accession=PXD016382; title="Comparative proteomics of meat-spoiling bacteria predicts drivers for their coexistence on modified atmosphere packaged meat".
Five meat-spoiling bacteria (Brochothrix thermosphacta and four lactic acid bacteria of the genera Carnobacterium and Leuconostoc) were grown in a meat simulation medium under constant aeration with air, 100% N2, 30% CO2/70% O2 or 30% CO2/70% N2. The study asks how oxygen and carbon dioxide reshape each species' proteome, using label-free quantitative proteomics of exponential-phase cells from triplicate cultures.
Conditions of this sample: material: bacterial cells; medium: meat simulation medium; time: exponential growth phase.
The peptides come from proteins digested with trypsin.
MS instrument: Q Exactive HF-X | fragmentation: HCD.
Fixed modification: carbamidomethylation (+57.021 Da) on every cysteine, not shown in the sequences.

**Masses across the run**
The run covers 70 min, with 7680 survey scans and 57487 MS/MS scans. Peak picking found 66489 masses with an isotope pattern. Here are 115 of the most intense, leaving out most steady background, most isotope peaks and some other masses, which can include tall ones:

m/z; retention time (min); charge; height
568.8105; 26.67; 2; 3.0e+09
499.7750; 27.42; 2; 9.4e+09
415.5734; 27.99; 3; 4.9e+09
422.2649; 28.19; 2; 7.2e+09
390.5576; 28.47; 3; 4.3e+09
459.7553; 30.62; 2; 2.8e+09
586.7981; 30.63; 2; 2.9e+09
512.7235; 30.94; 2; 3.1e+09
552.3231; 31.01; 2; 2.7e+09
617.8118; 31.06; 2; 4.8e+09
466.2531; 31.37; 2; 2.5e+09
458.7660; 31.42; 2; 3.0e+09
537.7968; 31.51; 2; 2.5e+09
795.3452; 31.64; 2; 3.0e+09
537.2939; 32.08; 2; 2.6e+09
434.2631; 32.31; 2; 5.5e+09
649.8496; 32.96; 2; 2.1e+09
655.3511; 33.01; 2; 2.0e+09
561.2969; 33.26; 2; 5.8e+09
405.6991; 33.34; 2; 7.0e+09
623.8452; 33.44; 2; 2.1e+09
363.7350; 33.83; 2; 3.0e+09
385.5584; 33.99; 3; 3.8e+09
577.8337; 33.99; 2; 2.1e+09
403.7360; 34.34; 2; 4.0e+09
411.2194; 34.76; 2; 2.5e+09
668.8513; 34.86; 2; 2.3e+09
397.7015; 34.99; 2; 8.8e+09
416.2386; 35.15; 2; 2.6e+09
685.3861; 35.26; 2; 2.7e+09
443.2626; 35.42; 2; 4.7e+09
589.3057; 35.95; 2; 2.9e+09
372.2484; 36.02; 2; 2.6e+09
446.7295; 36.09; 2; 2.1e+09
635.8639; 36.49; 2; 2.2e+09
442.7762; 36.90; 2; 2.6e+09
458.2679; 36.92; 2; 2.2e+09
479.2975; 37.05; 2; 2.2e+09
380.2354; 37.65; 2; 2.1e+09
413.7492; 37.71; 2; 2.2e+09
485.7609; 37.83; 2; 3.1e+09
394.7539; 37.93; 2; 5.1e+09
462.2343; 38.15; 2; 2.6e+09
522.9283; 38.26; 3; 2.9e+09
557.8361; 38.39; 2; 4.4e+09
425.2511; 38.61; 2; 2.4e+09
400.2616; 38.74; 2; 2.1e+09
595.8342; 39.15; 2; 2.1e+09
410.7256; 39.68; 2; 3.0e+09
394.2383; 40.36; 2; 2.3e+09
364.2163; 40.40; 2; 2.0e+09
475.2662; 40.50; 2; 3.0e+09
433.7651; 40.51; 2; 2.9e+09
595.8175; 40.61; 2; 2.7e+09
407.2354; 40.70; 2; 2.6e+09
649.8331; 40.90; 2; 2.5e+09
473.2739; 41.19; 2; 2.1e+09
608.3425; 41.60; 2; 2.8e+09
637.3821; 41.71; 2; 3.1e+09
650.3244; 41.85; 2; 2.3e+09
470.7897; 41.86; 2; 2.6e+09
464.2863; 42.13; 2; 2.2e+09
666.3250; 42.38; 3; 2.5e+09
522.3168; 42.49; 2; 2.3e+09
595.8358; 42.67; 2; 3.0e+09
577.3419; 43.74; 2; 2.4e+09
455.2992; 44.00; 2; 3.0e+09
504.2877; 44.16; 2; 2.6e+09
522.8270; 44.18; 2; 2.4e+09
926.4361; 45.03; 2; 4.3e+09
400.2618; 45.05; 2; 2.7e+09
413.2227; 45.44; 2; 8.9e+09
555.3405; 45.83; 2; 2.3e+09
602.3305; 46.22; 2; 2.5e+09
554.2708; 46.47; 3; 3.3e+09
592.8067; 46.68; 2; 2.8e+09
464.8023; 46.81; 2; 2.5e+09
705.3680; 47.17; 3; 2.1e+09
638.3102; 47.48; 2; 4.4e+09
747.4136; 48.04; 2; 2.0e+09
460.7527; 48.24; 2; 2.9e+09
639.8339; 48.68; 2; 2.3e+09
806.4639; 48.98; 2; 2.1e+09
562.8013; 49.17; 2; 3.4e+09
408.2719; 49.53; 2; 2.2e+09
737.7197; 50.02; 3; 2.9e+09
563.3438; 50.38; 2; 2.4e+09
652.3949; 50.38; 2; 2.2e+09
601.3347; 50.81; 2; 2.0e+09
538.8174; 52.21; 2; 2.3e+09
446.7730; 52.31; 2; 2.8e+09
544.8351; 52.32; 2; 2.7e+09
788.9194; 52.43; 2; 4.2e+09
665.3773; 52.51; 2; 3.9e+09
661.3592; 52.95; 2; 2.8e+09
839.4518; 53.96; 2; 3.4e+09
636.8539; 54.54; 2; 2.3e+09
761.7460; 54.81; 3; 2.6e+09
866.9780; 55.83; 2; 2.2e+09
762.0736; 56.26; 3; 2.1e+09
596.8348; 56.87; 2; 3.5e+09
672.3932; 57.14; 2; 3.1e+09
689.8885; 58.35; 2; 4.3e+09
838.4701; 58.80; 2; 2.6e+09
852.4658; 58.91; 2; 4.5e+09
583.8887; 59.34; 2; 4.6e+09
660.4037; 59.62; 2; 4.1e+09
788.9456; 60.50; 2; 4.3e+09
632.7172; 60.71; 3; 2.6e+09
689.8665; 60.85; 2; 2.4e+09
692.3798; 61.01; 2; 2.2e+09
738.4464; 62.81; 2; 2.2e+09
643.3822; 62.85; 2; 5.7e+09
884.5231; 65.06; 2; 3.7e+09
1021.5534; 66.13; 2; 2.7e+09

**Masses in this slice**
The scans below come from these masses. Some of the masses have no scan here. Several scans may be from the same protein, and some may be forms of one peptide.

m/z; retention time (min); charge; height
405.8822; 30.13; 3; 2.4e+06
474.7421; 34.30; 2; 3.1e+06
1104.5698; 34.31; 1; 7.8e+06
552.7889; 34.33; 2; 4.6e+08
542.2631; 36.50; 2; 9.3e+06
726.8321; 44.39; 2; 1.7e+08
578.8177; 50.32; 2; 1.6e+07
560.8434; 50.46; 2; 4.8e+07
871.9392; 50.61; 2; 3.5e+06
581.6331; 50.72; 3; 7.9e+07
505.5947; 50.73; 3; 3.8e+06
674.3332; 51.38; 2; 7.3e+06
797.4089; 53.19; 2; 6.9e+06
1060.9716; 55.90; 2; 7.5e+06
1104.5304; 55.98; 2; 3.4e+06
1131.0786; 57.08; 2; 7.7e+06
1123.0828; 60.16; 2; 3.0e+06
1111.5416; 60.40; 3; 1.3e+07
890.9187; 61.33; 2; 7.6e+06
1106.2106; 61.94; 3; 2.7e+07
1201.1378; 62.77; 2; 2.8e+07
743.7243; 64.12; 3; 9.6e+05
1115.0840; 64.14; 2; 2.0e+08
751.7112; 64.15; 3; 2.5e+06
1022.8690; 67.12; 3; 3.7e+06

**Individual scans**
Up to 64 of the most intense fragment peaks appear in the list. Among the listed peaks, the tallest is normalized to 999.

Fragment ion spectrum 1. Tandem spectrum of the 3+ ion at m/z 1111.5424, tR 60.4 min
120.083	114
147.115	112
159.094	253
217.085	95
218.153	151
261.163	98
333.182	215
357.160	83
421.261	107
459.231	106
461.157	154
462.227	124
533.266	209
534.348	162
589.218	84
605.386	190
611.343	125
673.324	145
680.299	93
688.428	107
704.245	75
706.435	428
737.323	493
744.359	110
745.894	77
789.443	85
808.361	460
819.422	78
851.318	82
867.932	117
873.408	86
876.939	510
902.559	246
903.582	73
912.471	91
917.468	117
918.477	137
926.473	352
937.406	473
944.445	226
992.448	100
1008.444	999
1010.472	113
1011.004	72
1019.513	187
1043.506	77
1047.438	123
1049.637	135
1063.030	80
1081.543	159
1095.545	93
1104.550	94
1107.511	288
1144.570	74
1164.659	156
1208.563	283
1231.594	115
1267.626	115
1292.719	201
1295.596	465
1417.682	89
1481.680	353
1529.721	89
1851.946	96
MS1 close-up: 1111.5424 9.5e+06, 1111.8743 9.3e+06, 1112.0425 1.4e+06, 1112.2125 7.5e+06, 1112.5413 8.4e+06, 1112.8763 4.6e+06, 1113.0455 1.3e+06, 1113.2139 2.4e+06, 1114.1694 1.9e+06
Peptide candidates:
1. LGIHIATPVFDGASEEDVWSTVAEAGM[Oxidation]AEDAK - high, 99%
Source protein: DNA-directed RNA polymerase subunit beta (rpoB, A0A1D2JV75)
Peak assignments:
y1: 147.115
y2: 218.153
y3: 333.182
y4: 462.227
y5: 533.266
y6: 680.299
y7: 737.323
y8: 808.361
y9: 937.406
y10: 1008.444
y11: 1107.511
y12: 1208.563
y13: 1295.596
y14: 1481.680
b4: 421.261
b5: 534.348
b6: 605.386
b7: 706.435
b9: 902.559
b10: 1049.637
b11: 1164.659
b12^2: 611.343
b13: 1292.719
b16^2: 819.422
b17^2: 876.939
b18: 1851.946
b18^2: 926.473
b19^2: 1019.513
b20^2: 1063.030
y7-CH4SO: 673.324
y8-CH4SO: 744.359
y9-CH4SO: 873.408
y10-CH4SO: 944.445
y12-CH4SO: 1144.570
y13-CH4SO: 1231.594
y14-CH4SO: 1417.682
b7-H2O: 688.428
b15-H2O^2: 745.894
b17-H2O^2: 867.932
b18-H2O^2: 917.468
b21-H2O^2: 1104.550
int(SE): 217.085
int(PVFD): 459.231
int(SEED): 461.157
imm F: 120.083
imm W: 159.094
Probable second peptide in the scan: LFVGNYDFWYESSQLAQR (2+, m/z 1112.05): b2 261.163, y8 918.477, y9 1081.543, y10 1267.626, y12 1529.721

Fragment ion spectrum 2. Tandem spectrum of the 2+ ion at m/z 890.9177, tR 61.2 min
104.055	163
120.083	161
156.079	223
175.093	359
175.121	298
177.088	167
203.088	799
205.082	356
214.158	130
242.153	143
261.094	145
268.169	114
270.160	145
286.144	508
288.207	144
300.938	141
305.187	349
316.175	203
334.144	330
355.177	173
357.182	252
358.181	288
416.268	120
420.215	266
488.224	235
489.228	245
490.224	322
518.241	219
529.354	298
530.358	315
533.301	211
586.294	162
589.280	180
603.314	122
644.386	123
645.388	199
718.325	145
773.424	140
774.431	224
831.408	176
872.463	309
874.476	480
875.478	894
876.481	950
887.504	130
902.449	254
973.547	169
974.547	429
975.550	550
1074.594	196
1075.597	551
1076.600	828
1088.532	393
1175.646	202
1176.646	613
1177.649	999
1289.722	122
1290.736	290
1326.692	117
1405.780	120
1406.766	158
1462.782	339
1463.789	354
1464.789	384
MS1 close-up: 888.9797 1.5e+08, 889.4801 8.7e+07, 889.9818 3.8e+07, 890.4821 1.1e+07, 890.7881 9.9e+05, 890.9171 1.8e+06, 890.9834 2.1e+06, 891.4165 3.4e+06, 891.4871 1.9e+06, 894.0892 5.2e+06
Peptide candidates:
1. FGEMEVWALEAYGAAH - fairly high, 90%
Source protein: DNA-directed RNA polymerase subunit beta (rpoB, A0A1D2JV75)
Peak assignments:
y1: 156.079
y4: 355.177
y5: 518.241
y6: 589.280
y7: 718.325
y8: 831.408
y9: 902.449
y10: 1088.532
b3: 334.144
imm M: 104.055
imm F: 120.083

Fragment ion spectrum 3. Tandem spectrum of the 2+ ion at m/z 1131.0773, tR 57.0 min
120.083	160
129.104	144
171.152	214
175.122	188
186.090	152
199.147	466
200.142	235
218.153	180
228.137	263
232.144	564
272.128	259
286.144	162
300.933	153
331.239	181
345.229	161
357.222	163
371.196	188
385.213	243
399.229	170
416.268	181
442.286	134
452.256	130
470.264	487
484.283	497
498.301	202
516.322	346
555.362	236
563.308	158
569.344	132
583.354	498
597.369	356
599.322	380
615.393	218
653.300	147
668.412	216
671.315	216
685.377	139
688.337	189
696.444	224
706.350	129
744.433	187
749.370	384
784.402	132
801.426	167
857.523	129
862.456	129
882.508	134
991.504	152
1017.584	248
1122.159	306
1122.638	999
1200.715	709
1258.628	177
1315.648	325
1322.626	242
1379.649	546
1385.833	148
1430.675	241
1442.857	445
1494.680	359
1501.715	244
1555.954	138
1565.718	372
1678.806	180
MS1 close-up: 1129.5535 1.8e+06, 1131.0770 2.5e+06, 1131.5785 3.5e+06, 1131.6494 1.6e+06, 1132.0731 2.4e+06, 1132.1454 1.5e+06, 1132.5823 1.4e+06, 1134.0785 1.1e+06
Peptide candidates:
1. VVVGDILADGPSM[Oxidation]ELGEM[Oxidation]ALGR - high, 99%
Source protein: DNA-directed RNA polymerase subunit beta (rpoB, A0A1D2JV75)
Peak assignments:
y1: 175.122
y2: 232.144
y3: 345.229
y4: 416.268
y5: 563.308
y7: 749.370
y8: 862.456
y9: 991.504
y12: 1322.626
y13: 1379.649
y14: 1494.680
y15: 1565.718
y16: 1678.806
b2: 199.147
b5: 470.264
b6: 583.354
b7: 696.444
b9: 882.508
y7-CH4SO: 685.377
y12-CH4SO: 1258.628
y12-NH3^2: 653.300
y13-CH4SO: 1315.648
y14-CH4SO: 1430.675
y15-CH4SO: 1501.715
b5-H2O: 452.256
a2: 171.152
a6: 555.362
int(VGD): 272.128
int(GDI): 286.144
int(VVGD): 371.196
int(VGDI): 385.213
int(GDIL): 399.229

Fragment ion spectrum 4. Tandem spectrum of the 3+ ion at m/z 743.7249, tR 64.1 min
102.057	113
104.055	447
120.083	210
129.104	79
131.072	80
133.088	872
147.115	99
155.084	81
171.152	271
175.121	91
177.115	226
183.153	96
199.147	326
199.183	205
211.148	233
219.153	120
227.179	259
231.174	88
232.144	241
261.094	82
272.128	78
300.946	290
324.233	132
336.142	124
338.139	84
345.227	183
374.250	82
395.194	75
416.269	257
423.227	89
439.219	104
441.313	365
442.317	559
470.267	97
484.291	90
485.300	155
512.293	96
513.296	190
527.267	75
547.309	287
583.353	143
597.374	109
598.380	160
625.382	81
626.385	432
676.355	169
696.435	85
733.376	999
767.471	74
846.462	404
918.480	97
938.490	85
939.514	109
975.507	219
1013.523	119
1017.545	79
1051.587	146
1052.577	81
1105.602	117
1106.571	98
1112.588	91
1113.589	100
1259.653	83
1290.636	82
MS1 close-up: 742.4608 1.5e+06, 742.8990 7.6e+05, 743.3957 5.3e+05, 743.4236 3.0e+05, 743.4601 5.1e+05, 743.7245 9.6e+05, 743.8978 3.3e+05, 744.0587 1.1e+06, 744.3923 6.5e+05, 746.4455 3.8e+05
Relative to scan 3, this peptide measures about 31.99 Da lighter. The peaks in common include scan 3's b2, b5, b6, b7, y1, y2, y3 and y4. Moved by the same mass: scan 3's y12 to 1290.636.
Peptide candidates:
1. VVVGDILADGPSMELGEMALGR - high, 99%
Source protein: DNA-directed RNA polymerase subunit beta (rpoB, A0A1D2JV75)
Peak assignments:
y1: 175.121
y2: 232.144
y3: 345.227
y4: 416.269
y5: 547.309
y6: 676.355
y7: 733.376
y8: 846.462
y9: 975.507
y12: 1290.636
b2: 199.147
b5: 470.267
b6: 583.353
b7: 696.435
b8: 767.471
b12-H2O: 1105.602
a2: 171.152
int(VGD): 272.128
imm E: 102.057
imm M: 104.055

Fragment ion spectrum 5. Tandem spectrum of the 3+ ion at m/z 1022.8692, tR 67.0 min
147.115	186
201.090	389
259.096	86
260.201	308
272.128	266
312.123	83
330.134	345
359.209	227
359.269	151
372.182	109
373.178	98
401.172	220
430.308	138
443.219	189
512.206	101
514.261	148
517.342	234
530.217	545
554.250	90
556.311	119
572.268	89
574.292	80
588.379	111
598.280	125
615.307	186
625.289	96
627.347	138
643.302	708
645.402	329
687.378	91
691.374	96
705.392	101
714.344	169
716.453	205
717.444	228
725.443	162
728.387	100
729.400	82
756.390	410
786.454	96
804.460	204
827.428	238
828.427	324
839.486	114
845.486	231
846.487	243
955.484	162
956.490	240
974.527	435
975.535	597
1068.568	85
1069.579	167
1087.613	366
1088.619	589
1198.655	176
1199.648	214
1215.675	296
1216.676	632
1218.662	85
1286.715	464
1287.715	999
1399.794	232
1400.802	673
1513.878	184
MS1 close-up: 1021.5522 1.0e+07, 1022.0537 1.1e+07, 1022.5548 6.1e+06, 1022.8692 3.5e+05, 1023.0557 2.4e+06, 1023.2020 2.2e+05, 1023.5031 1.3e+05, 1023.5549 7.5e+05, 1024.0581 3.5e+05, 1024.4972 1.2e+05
Peptide candidates:
1. ILPEEDMPYLPDGTPVDVMLNPLGVPSR via the M+2 peak - low, 45%
Source protein: DNA-directed RNA polymerase subunit beta (rpoB, A0A1D2JV75), if the peptide is right
Peak assignments:
y3: 359.209
y7: 725.443
y8: 839.486

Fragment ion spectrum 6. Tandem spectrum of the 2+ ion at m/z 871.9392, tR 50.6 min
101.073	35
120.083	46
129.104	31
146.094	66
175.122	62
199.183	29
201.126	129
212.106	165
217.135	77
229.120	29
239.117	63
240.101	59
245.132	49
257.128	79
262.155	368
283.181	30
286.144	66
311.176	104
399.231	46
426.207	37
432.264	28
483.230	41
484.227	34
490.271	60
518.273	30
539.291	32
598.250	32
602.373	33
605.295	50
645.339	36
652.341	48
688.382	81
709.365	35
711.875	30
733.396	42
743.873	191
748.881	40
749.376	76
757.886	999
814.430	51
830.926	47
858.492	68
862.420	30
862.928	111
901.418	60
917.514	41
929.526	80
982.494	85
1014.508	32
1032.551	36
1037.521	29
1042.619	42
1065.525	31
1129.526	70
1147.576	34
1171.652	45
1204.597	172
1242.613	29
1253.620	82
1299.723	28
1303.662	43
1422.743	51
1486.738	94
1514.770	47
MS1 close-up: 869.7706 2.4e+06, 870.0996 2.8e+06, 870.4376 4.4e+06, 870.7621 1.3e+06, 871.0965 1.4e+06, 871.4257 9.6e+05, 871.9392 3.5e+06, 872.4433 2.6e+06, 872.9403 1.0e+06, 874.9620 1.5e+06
Peptide candidates:
1. DIPNVGDDALKDLDSR - fairly high, 90%
Source protein: DNA-directed RNA polymerase subunit beta (rpoB, A0A1D2JV75)
Peak assignments:
y1: 175.122
y2: 262.155
y4: 490.271
y5: 605.295
y6: 733.396
y8: 917.514
y9: 1032.551
y10: 1147.576
y11: 1204.597
y12: 1303.662
y12^2: 652.341
y13^2: 709.365
y14: 1514.770
y14^2: 757.886
y15^2: 814.430
b2: 229.120
b5: 539.291
b12: 1253.620
y2-NH3: 245.132
y14-H2O^2: 748.881
y14-NH3^2: 749.376
a2: 201.126
int(PN): 212.106
int(PNV): 311.176
int(PNVGD): 483.230

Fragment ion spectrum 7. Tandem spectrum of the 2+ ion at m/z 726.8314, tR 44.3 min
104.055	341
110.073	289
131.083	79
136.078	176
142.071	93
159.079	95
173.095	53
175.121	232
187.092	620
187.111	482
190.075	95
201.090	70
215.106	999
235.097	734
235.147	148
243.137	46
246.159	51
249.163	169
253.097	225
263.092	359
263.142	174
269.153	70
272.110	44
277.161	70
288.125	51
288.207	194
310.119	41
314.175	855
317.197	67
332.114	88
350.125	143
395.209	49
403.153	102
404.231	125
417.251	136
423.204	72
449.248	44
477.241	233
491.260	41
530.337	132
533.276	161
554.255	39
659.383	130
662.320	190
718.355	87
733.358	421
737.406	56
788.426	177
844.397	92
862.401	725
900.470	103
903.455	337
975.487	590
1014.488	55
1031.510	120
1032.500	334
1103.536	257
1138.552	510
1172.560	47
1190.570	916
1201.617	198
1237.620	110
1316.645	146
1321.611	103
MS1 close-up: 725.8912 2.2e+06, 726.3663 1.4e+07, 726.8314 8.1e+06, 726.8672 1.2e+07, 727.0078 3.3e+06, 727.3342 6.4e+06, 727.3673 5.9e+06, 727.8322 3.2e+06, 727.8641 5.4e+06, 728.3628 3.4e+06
Peptide candidates:
1. MMSAEDEEIELR - high, 99%
Source protein: DNA-directed RNA polymerase subunit beta (rpoB, A0A1D2JV75)
Peak assignments:
y1: 175.121
y2: 288.207
y3: 417.251
y4: 530.337
y5: 659.383
y6: 788.426
y7: 903.455
y8: 1032.500
y9: 1103.536
y10: 1190.570
y11: 1321.611
b2: 263.092
b3: 350.125
y8-H2O: 1014.488
y10-H2O: 1172.560
b3-H2O: 332.114
b4-H2O: 403.153
a2: 235.097
int(SAE): 288.125
imm M: 104.055
Probable second peptide in the scan: DVVYIEAEESAAR (2+, m/z 726.37): b2 215.106, y2 246.159, b3 314.175, y3 317.197, y4 404.231, b4 477.241, y5 533.276, y6 662.320, y7 733.358, y8 862.401, y9 975.487, y10 1138.552, y11 1237.620

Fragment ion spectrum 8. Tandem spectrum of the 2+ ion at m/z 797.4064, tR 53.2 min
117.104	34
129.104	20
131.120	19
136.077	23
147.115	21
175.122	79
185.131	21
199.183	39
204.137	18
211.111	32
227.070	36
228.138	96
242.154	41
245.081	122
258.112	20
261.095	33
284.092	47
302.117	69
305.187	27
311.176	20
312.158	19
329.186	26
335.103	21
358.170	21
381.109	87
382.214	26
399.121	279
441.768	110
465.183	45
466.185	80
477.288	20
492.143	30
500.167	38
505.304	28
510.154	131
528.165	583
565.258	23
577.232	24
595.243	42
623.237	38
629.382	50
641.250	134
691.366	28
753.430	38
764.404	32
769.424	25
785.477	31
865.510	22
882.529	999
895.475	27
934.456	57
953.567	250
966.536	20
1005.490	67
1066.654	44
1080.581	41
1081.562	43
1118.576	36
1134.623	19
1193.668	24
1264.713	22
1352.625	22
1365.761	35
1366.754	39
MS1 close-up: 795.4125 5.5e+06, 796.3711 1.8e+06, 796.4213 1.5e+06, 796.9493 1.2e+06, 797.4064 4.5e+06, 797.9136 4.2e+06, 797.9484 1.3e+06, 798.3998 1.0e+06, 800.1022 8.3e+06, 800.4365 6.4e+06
Peptide candidates:
1. EN[Ammonia-loss]GDELAPGVNQLVR - medium, 70%
Source protein: DNA-directed RNA polymerase subunit beta (rpoB, A0A1D2JV75), if the peptide is right
Peak assignments:
y1: 175.122
y5: 629.382
y7: 785.477
y8: 882.529
y8^2: 441.768
y9: 953.567
y9^2: 477.288
y10: 1066.654
b2: 227.070
b3: 284.092
b4: 399.121
b5: 528.165
b6: 641.250
y8-NH3: 865.510
b4-H2O: 381.109
b5-H2O: 510.154
b6-H2O: 623.237
a5: 500.167
int(LA): 185.131
int(QL): 242.154
int(DE): 245.081

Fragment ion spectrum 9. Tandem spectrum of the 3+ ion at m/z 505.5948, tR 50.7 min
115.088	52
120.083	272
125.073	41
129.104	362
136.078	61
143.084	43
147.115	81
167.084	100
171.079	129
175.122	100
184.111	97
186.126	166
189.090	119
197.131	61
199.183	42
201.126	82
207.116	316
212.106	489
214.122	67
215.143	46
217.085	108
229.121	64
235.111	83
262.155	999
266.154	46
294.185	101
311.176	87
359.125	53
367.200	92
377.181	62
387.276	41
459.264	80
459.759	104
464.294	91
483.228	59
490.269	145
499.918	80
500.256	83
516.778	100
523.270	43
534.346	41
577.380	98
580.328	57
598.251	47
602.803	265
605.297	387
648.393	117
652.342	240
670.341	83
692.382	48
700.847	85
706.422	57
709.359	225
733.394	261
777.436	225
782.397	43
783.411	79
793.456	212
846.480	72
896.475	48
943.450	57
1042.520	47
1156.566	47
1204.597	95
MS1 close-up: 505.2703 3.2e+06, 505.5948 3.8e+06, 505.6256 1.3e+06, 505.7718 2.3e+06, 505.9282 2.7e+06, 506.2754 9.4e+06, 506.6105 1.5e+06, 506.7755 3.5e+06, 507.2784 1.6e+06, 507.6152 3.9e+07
Against scan 6, this peptide measures about 228.10 Da lighter. Recurring here: scan 6's y1, y2, y4, y5, y6, y11, y12^2 and y13^2.
Peptide candidates:
1. PNVGDDALKDLDSR - high, 99%
Source protein: DNA-directed RNA polymerase subunit beta (rpoB, A0A1D2JV75)
Peak assignments:
y1: 175.122
y2: 262.155
y3: 377.181
y4: 490.269
y5: 605.297
y6: 733.394
y6^2: 367.200
y7: 846.480
y8^2: 459.264
y9^2: 516.778
y11: 1204.597
y11^2: 602.803
y12^2: 652.342
y13^2: 709.359
b2: 212.106
b3: 311.176
b5: 483.228
b6: 598.251
y13-NH3^2: 700.847
a2: 184.111
prec-NH3^3: 499.918
int(NV-CO): 186.126
int(DL-CO): 201.126
int(NV): 214.122
int(DL): 229.121
int(GDDA): 359.125
prec-NH3^3 isotope: 500.256

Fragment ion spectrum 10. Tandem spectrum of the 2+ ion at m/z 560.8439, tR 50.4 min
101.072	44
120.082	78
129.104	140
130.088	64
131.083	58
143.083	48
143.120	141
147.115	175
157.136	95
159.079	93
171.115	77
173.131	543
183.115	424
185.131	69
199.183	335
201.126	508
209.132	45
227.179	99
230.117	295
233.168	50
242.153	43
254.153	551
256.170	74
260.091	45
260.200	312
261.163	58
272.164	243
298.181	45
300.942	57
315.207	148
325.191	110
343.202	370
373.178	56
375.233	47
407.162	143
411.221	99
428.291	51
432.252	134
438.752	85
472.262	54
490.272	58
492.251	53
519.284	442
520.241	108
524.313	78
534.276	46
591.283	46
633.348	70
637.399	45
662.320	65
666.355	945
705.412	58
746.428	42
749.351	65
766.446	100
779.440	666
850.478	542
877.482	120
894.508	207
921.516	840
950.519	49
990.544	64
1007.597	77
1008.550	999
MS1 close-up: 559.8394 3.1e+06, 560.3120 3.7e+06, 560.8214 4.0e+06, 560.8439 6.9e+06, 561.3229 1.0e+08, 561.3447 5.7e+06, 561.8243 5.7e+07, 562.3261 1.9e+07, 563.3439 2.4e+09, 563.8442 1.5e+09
Peptide candidates:
1. ILQEILTYK - fairly high, 90%
Source protein: DNA-directed RNA polymerase subunit beta (rpoB, A0A1D2JV75)
Peak assignments:
y1: 147.115
y4: 524.313
y5: 637.399
y6: 766.446
y7: 894.508
y8: 1007.597
b2: 227.179
y1-H2O: 129.104
y1-NH3: 130.088
y7-NH3: 877.482
y7-H2O^2: 438.752
a2: 199.183
imm Q: 101.072

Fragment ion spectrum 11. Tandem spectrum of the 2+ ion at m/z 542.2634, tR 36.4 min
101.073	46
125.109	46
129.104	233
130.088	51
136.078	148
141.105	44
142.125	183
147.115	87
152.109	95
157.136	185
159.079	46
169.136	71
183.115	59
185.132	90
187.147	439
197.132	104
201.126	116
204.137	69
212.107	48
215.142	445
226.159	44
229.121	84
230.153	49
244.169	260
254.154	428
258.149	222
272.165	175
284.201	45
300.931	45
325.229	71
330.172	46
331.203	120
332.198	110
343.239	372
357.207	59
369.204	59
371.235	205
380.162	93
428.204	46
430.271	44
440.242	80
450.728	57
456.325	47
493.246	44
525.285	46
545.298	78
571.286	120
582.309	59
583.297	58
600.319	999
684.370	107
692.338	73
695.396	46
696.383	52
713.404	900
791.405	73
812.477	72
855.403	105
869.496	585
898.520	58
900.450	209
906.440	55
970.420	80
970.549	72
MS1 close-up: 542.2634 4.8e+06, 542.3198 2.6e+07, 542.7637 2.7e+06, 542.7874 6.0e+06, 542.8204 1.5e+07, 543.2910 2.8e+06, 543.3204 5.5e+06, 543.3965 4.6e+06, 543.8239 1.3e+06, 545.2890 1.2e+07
Peptide candidates:
1. IDYM[Oxidation]DVSPK - low, 45%
2. LDYM[Oxidation]DVSPK - low, 45%
I/L variants: identical fragment masses.
Source protein: DNA-directed RNA polymerase subunit beta (rpoB, A0A1D2JV75)
Peak assignments, assuming the first:
y1: 147.115
y2: 244.169
y3: 331.203
y4: 430.271
y5: 545.298
y6: 692.338
y7: 855.403
y7^2: 428.204
y8: 970.420
b2: 229.121
y1-H2O: 129.104
y1-NH3: 130.088
y2-H2O: 226.159
y7-CH4SO: 791.405
a2: 201.126
imm Y: 136.078
Probable second peptide in the scan: LTGVLGPNGAGK (2+, m/z 542.32): y2 204.137, b2 215.142, b3 272.165, y4 332.198, b4 371.235, y7 600.319, y8 713.404, y9 812.477, y10 869.496, y11 970.549

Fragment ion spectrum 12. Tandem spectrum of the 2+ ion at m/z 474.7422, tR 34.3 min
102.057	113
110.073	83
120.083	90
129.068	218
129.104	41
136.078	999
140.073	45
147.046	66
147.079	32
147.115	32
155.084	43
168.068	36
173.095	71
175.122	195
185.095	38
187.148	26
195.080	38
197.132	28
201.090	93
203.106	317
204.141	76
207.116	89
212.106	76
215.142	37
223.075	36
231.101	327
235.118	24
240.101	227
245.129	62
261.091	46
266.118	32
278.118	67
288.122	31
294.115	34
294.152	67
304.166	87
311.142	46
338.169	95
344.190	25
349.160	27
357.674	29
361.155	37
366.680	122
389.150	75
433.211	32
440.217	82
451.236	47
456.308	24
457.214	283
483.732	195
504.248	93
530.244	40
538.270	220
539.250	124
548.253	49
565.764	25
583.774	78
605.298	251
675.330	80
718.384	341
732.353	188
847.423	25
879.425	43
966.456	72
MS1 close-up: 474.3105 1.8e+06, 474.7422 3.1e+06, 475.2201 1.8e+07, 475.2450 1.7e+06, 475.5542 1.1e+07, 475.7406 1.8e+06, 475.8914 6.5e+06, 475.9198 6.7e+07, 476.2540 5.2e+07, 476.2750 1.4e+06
Peptide candidates:
1. TELTAEER - high, 99%
Source protein: DNA-directed RNA polymerase subunit beta (rpoB, A0A1D2JV75)
Peak assignments:
y1: 175.122
y2: 304.166
y3: 433.211
y4: 504.248
y5: 605.298
y6: 718.384
y7: 847.423
b2: 231.101
b3: 344.190
a2: 203.106
imm E: 102.057

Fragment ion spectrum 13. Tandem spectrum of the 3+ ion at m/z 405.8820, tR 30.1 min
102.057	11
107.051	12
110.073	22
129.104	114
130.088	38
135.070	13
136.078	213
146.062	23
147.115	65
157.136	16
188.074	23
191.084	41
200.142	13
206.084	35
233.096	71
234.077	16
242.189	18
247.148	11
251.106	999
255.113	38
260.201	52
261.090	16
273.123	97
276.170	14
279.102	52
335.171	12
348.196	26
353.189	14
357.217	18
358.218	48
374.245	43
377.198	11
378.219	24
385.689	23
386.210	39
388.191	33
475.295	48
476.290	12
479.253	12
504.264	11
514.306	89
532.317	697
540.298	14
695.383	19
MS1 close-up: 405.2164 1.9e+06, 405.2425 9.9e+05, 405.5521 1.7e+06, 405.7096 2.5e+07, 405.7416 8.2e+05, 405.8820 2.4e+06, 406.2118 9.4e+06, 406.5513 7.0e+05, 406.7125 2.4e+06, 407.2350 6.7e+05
Peptide candidates: unassigned

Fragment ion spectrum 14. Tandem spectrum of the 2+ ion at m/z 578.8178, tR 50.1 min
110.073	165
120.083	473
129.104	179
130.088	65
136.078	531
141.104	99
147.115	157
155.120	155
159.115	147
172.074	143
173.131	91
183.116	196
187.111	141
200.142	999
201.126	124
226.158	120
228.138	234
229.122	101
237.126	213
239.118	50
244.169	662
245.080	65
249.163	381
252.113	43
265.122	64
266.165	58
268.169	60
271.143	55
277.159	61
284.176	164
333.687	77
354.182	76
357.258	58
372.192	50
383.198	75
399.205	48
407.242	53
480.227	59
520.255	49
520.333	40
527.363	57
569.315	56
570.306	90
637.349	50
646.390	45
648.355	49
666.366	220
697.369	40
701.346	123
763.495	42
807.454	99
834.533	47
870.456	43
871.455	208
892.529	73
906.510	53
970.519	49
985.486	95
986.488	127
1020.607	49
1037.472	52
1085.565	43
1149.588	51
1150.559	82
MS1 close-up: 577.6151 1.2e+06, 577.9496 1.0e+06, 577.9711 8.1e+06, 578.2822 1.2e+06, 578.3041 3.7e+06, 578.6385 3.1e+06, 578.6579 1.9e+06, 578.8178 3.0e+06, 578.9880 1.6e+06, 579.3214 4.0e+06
Peptide candidates:
1. VSVGIMYM[Oxidation]IK - high, 98%
Source protein: DNA-directed RNA polymerase subunit beta (rpoB, A0A1D2JV75)
Peak assignments:
y1: 147.115
y3: 407.242
y4: 570.306
y5: 701.346
y7: 871.455
y8: 970.519
b2: 187.111
y1-H2O: 129.104
y1-NH3: 130.088
y5-CH4SO: 637.349
y6-NH3^2: 399.205
y7-CH4SO: 807.454
b3-H2O: 268.169
b6-H2O: 569.315
a2: 159.115
imm Y: 136.078

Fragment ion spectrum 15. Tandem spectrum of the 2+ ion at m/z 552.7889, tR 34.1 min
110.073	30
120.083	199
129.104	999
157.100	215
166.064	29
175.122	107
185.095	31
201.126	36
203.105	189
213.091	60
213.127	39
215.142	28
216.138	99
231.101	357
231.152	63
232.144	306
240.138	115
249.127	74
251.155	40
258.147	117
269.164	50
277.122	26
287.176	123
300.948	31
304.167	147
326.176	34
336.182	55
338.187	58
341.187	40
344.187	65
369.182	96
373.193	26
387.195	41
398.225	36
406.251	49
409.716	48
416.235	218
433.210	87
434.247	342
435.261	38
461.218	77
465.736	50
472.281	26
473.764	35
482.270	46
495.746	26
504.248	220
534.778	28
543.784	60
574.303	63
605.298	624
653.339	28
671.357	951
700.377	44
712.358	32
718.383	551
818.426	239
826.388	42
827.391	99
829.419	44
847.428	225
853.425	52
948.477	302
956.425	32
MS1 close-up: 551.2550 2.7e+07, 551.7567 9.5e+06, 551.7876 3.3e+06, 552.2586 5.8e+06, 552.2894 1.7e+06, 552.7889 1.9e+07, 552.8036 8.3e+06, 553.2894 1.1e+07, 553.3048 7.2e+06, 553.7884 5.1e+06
Against scan 12, the neutral mass is about 156.09 Da heavier. The two peak together, so the shorter may have broken off the longer in the ion source. The peaks in common include that scan's y1, y2, y3, y4, y5, y6 and y7. Shifted by that mass: that scan's b2 to 387.195 (b4 here).
Peptide candidates:
1. GVTELTAEER - high, 99%
Source protein: DNA-directed RNA polymerase subunit beta (rpoB, A0A1D2JV75)
Peak assignments:
y1: 175.122
y2: 304.167
y3: 433.210
y4: 504.248
y5: 605.298
y6: 718.383
y7: 847.428
y8: 948.477
b2: 157.100
b3: 258.147
b4: 387.195
y6-H2O: 700.377
y7-H2O: 829.419
y8-H2O^2: 465.736
b3-H2O: 240.138
b4-H2O: 369.182
b5-H2O: 482.270
a2: 129.104
prec-H2O^2: 543.784
int(VT): 201.126
int(TE-CO): 203.105
int(TE-H2O): 213.091
int(LT): 215.142
int(TE): 231.101
int(TEL-H2O): 326.176
int(TEL): 344.187

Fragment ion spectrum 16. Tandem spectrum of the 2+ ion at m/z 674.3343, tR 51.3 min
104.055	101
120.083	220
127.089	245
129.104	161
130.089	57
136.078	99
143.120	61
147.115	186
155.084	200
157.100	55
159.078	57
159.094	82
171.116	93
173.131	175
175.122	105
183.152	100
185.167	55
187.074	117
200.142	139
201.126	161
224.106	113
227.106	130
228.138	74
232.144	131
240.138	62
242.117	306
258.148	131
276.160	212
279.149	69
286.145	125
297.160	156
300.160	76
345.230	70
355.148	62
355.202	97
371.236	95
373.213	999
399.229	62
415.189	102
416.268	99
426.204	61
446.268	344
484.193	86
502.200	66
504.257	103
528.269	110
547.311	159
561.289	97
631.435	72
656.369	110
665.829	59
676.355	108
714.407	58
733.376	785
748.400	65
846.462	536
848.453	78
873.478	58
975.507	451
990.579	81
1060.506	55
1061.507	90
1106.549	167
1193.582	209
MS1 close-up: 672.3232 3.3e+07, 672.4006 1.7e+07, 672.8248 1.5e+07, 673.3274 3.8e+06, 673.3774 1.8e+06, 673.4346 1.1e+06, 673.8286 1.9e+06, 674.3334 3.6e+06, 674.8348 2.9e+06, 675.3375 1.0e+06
Against scan 4, the neutral mass is about 881.50 Da lighter. The peaks in common include that scan's y2, y3, y4, y5, y6, y7, y8 and y9.
Peptide candidates:
1. GPSMELGEMALGR - high, 99%
Source protein: DNA-directed RNA polymerase subunit beta (rpoB, A0A1D2JV75)
Peak assignments:
y1: 175.122
y2: 232.144
y3: 345.230
y4: 416.268
y5: 547.311
y6: 676.355
y7: 733.376
y8: 846.462
y9: 975.507
y10: 1106.549
y11: 1193.582
b2: 155.084
b3: 242.117
b5: 502.200
b3-H2O: 224.106
b4-H2O: 355.148
b5-H2O: 484.193
a2: 127.089
int(LG-CO): 143.120
int(GE-CO): 159.078
int(LG): 171.116
int(GE): 187.074
int(ELG): 300.160
imm M: 104.055

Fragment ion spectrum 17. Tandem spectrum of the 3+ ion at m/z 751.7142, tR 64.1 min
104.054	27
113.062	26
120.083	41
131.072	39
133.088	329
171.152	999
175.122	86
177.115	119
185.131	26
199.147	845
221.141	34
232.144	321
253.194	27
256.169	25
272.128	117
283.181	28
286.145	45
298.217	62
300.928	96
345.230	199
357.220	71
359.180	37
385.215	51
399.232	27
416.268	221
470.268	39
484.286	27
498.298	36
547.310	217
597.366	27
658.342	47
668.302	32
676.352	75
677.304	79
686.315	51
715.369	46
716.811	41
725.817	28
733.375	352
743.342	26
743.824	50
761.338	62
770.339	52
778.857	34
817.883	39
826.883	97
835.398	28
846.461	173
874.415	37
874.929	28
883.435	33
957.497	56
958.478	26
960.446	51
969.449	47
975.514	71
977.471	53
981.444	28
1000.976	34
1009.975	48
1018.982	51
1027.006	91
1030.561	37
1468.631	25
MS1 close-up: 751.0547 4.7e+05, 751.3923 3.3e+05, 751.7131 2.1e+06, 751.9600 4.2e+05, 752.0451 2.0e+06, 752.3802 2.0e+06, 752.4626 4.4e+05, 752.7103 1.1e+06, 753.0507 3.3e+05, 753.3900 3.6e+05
Relative to scan 4, this peptide measures about 23.97 Da heavier. Shared peaks include scan 4's y1, y2, y3, y4, y5, y6, y7 and y8.
Peptide candidates:
1. VVVGDILADGPSMELGEMALGR, carrying an aluminium ion in place of three protons (+23.958 Da) at an undetermined site - fairly high, 90%
Source protein: DNA-directed RNA polymerase subunit beta (rpoB, A0A1D2JV75)
Peak assignments:
y1: 175.122
y2: 232.144
y3: 345.230
y4: 416.268
y5: 547.310
y6: 676.352
y7: 733.375
y8: 846.461
y13^2: 686.315
y14^2: 743.824
b2: 199.147
b3: 298.217
b5: 470.268
y6-H2O: 658.342
y7-H2O: 715.369
y13-H2O^2: 677.304
y14-H2O: 1468.631
y15-H2O^2: 770.339
y16-H2O^2: 826.883
y19-H2O^2: 969.449
y20-H2O^2: 1018.982
a2: 171.152
int(LA): 185.131
int(VVG): 256.169
int(VGD): 272.128
int(GDI): 286.145
int(VGDI): 385.215
int(GDIL): 399.232
imm M: 104.054

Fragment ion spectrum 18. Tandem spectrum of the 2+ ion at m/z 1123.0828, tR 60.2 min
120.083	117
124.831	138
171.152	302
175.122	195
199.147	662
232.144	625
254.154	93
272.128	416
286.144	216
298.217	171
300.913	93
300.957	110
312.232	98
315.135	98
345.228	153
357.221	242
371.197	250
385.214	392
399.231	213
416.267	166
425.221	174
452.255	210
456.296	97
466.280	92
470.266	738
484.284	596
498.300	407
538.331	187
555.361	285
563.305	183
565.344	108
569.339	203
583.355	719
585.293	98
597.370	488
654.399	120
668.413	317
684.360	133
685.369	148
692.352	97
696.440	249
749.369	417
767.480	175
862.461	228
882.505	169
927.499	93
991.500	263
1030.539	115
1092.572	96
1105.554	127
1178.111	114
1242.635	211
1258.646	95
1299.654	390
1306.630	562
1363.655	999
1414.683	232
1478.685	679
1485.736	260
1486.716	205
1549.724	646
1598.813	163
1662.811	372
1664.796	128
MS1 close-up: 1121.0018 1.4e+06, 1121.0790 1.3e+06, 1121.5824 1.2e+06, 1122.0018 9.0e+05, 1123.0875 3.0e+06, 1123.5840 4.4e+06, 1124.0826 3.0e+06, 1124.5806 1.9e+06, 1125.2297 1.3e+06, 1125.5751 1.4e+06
Compared with scan 3, the neutral mass is about 15.99 Da lighter. The peaks in common include scan 3's y1, y2, y3, y4, y5, y7, y8 and y9. Moved by the same mass: scan 3's y12 to 1306.630, y13 to 1363.655, y14 to 1478.685, y15 to 1549.724, y16 to 1662.811.
Peptide candidates:
1. VVVGDILADGPSMELGEM[Oxidation]ALGR - high, 99%
Source protein: DNA-directed RNA polymerase subunit beta (rpoB, A0A1D2JV75)
Peak assignments:
y1: 175.122
y2: 232.144
y3: 345.228
y4: 416.267
y5: 563.305
y6: 692.352
y7: 749.369
y8: 862.461
y9: 991.500
y12: 1306.630
y13: 1363.655
y14: 1478.685
y15: 1549.724
y16: 1662.811
b2: 199.147
b3: 298.217
b5: 470.266
b6: 583.355
b7: 696.440
b8: 767.480
b9: 882.505
y7-CH4SO: 685.369
y9-CH4SO: 927.499
y12-CH4SO: 1242.635
y13-CH4SO: 1299.654
y14-CH4SO: 1414.683
y16-CH4SO: 1598.813
b5-H2O: 452.255
b6-H2O: 565.344
a2: 171.152
a6: 555.361
int(VGD): 272.128
int(GDI): 286.144
int(VVGD): 371.197
int(VGDI): 385.214
int(GDIL): 399.231

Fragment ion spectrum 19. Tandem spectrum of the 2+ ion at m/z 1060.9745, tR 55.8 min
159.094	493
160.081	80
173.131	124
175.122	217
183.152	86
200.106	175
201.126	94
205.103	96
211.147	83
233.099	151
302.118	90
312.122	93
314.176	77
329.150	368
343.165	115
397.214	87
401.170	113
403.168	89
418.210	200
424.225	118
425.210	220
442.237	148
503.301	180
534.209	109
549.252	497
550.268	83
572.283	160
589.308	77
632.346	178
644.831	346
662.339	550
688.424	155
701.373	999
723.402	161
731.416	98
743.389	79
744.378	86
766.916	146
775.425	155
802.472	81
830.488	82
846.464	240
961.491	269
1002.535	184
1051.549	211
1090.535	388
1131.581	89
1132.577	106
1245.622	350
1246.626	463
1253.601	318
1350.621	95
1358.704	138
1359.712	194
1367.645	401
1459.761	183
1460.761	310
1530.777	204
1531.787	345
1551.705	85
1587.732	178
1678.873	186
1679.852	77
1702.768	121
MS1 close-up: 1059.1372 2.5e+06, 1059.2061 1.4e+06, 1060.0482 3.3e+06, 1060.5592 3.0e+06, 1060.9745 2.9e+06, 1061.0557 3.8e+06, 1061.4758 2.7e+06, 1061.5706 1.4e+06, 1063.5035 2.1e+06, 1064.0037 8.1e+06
Peptide candidates:
1. MTWDGYNYEDAIIMNER - high, 99%
Source protein: DNA-directed RNA polymerase subunit beta (rpoB, A0A1D2JV75)
Peak assignments:
y1: 175.122
y3: 418.210
y4: 549.252
y5: 662.339
y6: 775.425
y7: 846.464
y8: 961.491
y9: 1090.535
y10: 1253.601
y11: 1367.645
y13: 1587.732
y14: 1702.768
b2: 233.099
b4: 534.209
y11-NH3: 1350.621
b3-H2O: 401.170
a2: 205.103
int(TWD): 403.168
imm W: 159.094

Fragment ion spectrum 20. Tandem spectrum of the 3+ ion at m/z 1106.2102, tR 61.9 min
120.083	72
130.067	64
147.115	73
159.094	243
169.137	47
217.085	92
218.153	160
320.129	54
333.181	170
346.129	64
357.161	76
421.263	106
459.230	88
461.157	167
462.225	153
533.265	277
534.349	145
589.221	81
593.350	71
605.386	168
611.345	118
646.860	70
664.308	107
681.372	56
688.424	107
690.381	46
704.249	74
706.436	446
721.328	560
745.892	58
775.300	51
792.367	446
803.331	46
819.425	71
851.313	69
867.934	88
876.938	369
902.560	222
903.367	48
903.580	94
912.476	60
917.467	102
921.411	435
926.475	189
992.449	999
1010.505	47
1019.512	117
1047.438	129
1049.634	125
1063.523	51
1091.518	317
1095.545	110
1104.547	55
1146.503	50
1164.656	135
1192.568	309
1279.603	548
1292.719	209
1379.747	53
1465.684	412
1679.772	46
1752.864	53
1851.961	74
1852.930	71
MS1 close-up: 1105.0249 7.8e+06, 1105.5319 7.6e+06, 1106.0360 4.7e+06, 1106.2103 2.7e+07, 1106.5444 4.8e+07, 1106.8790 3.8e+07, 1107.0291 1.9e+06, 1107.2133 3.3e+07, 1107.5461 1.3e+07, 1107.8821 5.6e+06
Against scan 1, the neutral mass is about 16.00 Da lighter. The peaks in common include scan 1's b17^2, b18^2, b19^2, y1, y2, y3, y4 and y5. Shifted by that mass: scan 1's y6 to 664.308, y7 to 721.328, y8 to 792.367, y9 to 921.411, y10 to 992.449.
Peptide candidates:
1. LGIHIATPVFDGASEEDVWSTVAEAGMAEDAK - high, 99%
Source protein: DNA-directed RNA polymerase subunit beta (rpoB, A0A1D2JV75)
Peak assignments:
y1: 147.115
y2: 218.153
y3: 333.181
y4: 462.225
y5: 533.265
y6: 664.308
y7: 721.328
y8: 792.367
y9: 921.411
y10: 992.449
y11: 1091.518
y12: 1192.568
y13: 1279.603
y14: 1465.684
y16: 1679.772
b4: 421.263
b5: 534.349
b6: 605.386
b7: 706.436
b9: 902.560
b10: 1049.634
b11: 1164.656
b12^2: 611.345
b13: 1292.719
b13^2: 646.860
b14: 1379.747
b14^2: 690.381
b16^2: 819.425
b17: 1752.864
b17^2: 876.938
b18^2: 926.475
b19^2: 1019.512
b7-H2O: 688.424
b14-H2O^2: 681.372
b15-H2O^2: 745.892
b17-H2O^2: 867.934
b18-H2O^2: 917.467
b19-H2O^2: 1010.505
b21-H2O^2: 1104.547
int(SE): 217.085
int(FDG): 320.129
int(SEE): 346.129
int(PVFD): 459.230
int(SEED): 461.157
imm F: 120.083
imm W: 159.094

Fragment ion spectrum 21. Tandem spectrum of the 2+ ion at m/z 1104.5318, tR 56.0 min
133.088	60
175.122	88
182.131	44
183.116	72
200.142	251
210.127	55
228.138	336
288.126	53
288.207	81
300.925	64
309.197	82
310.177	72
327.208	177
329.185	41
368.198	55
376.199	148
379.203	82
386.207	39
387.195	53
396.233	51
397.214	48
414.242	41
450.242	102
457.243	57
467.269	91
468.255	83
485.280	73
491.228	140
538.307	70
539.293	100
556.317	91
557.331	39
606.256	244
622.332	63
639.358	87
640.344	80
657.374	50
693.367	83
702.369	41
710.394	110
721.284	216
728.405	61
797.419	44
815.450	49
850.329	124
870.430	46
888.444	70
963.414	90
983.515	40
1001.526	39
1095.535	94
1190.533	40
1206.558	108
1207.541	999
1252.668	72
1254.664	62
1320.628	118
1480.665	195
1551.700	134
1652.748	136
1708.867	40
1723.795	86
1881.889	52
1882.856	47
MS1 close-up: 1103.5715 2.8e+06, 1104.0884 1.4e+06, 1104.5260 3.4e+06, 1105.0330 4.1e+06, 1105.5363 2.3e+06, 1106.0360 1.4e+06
Peptide candidates:
1. QVVSAATACIPFLEN[Deamidated]DDSNR - high, 99%
Source protein: DNA-directed RNA polymerase subunit beta (rpoB, A0A1D2JV75)
Peak assignments:
y1: 175.122
y3: 376.199
y4: 491.228
y5: 606.256
y6: 721.284
y7: 850.329
y8: 963.414
y10: 1207.541
y11: 1320.628
y12: 1480.665
y13: 1551.700
y14: 1652.748
y15: 1723.795
b2: 228.138
b3: 327.208
b4: 414.242
b5: 485.280
b6: 556.317
b8: 728.405
b9: 888.444
b10: 1001.526
b2-H2O: 210.127
b3-H2O: 309.197
b3-NH3: 310.177
b4-H2O: 396.233
b4-NH3: 397.214
b5-H2O: 467.269
b5-NH3: 468.255
b6-H2O: 538.307
b6-NH3: 539.293
b7-H2O: 639.358
b7-NH3: 640.344
b8-H2O: 710.394
b9-H2O: 870.430
b10-H2O: 983.515
a2: 200.142
prec-H2O^2: 1095.535
int(VSAA): 329.185

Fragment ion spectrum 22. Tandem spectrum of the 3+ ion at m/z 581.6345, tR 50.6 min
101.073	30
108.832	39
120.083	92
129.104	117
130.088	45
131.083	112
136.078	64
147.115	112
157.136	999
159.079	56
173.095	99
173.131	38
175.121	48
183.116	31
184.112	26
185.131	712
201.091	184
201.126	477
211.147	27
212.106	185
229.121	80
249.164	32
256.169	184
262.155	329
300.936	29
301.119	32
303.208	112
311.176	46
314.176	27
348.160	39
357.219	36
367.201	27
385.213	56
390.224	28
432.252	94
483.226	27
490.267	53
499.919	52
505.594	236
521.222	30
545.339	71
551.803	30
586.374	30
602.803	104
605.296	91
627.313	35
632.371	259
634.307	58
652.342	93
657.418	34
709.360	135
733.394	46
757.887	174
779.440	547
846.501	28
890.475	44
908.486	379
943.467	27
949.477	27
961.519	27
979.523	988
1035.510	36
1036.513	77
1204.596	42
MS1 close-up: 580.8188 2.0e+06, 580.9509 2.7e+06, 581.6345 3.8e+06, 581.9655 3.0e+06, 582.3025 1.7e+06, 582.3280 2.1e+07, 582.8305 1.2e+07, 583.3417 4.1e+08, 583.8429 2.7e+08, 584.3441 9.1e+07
The same neutral mass as scan 6, in a different charge state and at about the same time. Shared peaks include scan 6's y2, y4, y5, y6, y11, y12^2, y13^2 and y14^2.
Peptide candidates:
1. DIPNVGDDALKDLDSR - high, 99%
Source protein: DNA-directed RNA polymerase subunit beta (rpoB, A0A1D2JV75)
Peak assignments:
y1: 175.121
y2: 262.155
y4: 490.267
y5: 605.296
y6: 733.394
y6^2: 367.201
y11: 1204.596
y11^2: 602.803
y12^2: 652.342
y13^2: 709.360
y14^2: 757.887
y14^3: 505.594
b2: 229.121
b12^2: 627.313
a2: 201.126

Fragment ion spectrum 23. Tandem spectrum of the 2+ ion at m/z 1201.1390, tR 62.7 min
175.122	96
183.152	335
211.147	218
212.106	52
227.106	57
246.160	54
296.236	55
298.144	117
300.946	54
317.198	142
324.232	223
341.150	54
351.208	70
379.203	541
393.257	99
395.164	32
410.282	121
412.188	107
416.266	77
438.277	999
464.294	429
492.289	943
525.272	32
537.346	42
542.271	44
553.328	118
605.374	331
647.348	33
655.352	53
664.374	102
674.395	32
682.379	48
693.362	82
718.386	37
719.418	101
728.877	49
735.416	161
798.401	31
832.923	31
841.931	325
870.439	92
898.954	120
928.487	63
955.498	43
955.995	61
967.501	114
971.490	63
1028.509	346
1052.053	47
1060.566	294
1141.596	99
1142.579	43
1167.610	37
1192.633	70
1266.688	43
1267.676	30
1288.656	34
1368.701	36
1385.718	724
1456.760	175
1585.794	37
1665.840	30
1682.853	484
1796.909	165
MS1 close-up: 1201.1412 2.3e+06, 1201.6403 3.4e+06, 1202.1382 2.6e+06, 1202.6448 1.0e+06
Peptide candidates:
1. [Gln->pyro-Glu]-QAVPLLNPEAPFIGTGMEHVAAR - high, 99%
Source protein: DNA-directed RNA polymerase subunit beta (rpoB, A0A1D2JV75)
Peak assignments:
y1: 175.122
y2: 246.160
y3: 317.198
y4: 416.266
y5: 553.328
y6: 682.379
y8: 870.439
y9: 971.490
y10: 1028.509
y11: 1141.596
y12: 1288.656
y13: 1385.718
y13^2: 693.362
y14: 1456.760
y14^2: 728.877
y15: 1585.794
y16: 1682.853
y16^2: 841.931
y17: 1796.909
y17^2: 898.954
y18^2: 955.498
y20^2: 1060.566
b4: 379.203
b5: 492.289
b6: 605.374
b7: 719.418
y13-NH3: 1368.701
y16-NH3: 1665.840
y16-H2O^2: 832.923
y20-NH3^2: 1052.053
b9-NH3: 928.487
a4: 351.208
a5: 464.294
prec-NH3^2: 1192.633
int(PL-CO): 183.152
int(PL): 211.147
int(NP): 212.106
int(PE): 227.106
int(PEA): 298.144
int(PLL): 324.232
int(NPE): 341.150
int(NPEA): 412.188
int(PLLN): 438.277
int(PEAPF): 542.271
int(PEAPFI): 655.352
int(PLLNPE): 664.374
y18^2 isotope: 955.995

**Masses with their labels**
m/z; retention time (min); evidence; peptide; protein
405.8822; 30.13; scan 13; no label; -
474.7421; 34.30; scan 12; TELTAEER; rpoB
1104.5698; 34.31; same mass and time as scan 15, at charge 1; GVTELTAEER; rpoB
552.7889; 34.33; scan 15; GVTELTAEER; rpoB
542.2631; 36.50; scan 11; IDYM[Oxidation]DVSPK (I or L uncertain); rpoB
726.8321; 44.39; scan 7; MMSAEDEEIELR; rpoB
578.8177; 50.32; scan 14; VSVGIMYM[Oxidation]IK; rpoB
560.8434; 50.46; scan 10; ILQEILTYK; rpoB
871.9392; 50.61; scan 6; DIPNVGDDALKDLDSR; rpoB
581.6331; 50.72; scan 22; DIPNVGDDALKDLDSR; rpoB
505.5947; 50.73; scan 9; PNVGDDALKDLDSR; rpoB
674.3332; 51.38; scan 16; GPSMELGEMALGR; rpoB
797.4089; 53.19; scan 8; EN[Ammonia-loss]GDELAPGVNQLVR (uncertain); rpoB, if the peptide is right
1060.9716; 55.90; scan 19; MTWDGYNYEDAIIMNER; rpoB
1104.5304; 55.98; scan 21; QVVSAATACIPFLEN[Deamidated]DDSNR; rpoB
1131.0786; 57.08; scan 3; VVVGDILADGPSM[Oxidation]ELGEM[Oxidation]ALGR; rpoB
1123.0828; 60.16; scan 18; VVVGDILADGPSMELGEM[Oxidation]ALGR; rpoB
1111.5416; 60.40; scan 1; LGIHIATPVFDGASEEDVWSTVAEAGM[Oxidation]AEDAK; rpoB
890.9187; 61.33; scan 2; FGEMEVWALEAYGAAH; rpoB
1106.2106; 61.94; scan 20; LGIHIATPVFDGASEEDVWSTVAEAGMAEDAK; rpoB
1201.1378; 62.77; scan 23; [Gln->pyro-Glu]-QAVPLLNPEAPFIGTGMEHVAAR; rpoB
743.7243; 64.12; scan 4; VVVGDILADGPSMELGEMALGR; rpoB
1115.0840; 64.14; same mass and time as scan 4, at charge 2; VVVGDILADGPSMELGEMALGR; rpoB
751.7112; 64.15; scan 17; VVVGDILADGPSMELGEMALGR and an aluminium ion in place of three protons (+23.958 Da), position not fixed by the fragments; rpoB
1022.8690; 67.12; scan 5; ILPEEDMPYLPDGTPVDVMLNPLGVPSR via the M+2 peak (only a guess); rpoB, if the peptide is right

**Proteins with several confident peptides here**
- Scans 1, 2, 3, 4, 6, 7, 9, 10, 11, 12, 14, 15, 16, 17, 18, 19, 20, 21, 22 and 23: 15 peptides of DNA-directed RNA polymerase subunit beta (rpoB, A0A1D2JV75). These scans cover residues 606-634, 644-666, 734-755, 762-778, 810-825, 848-857, 981-1012, 1028-1037, 1073-1097 and 1142-1153 of its 1186 residues. Scans 5 and 8 may belong here too.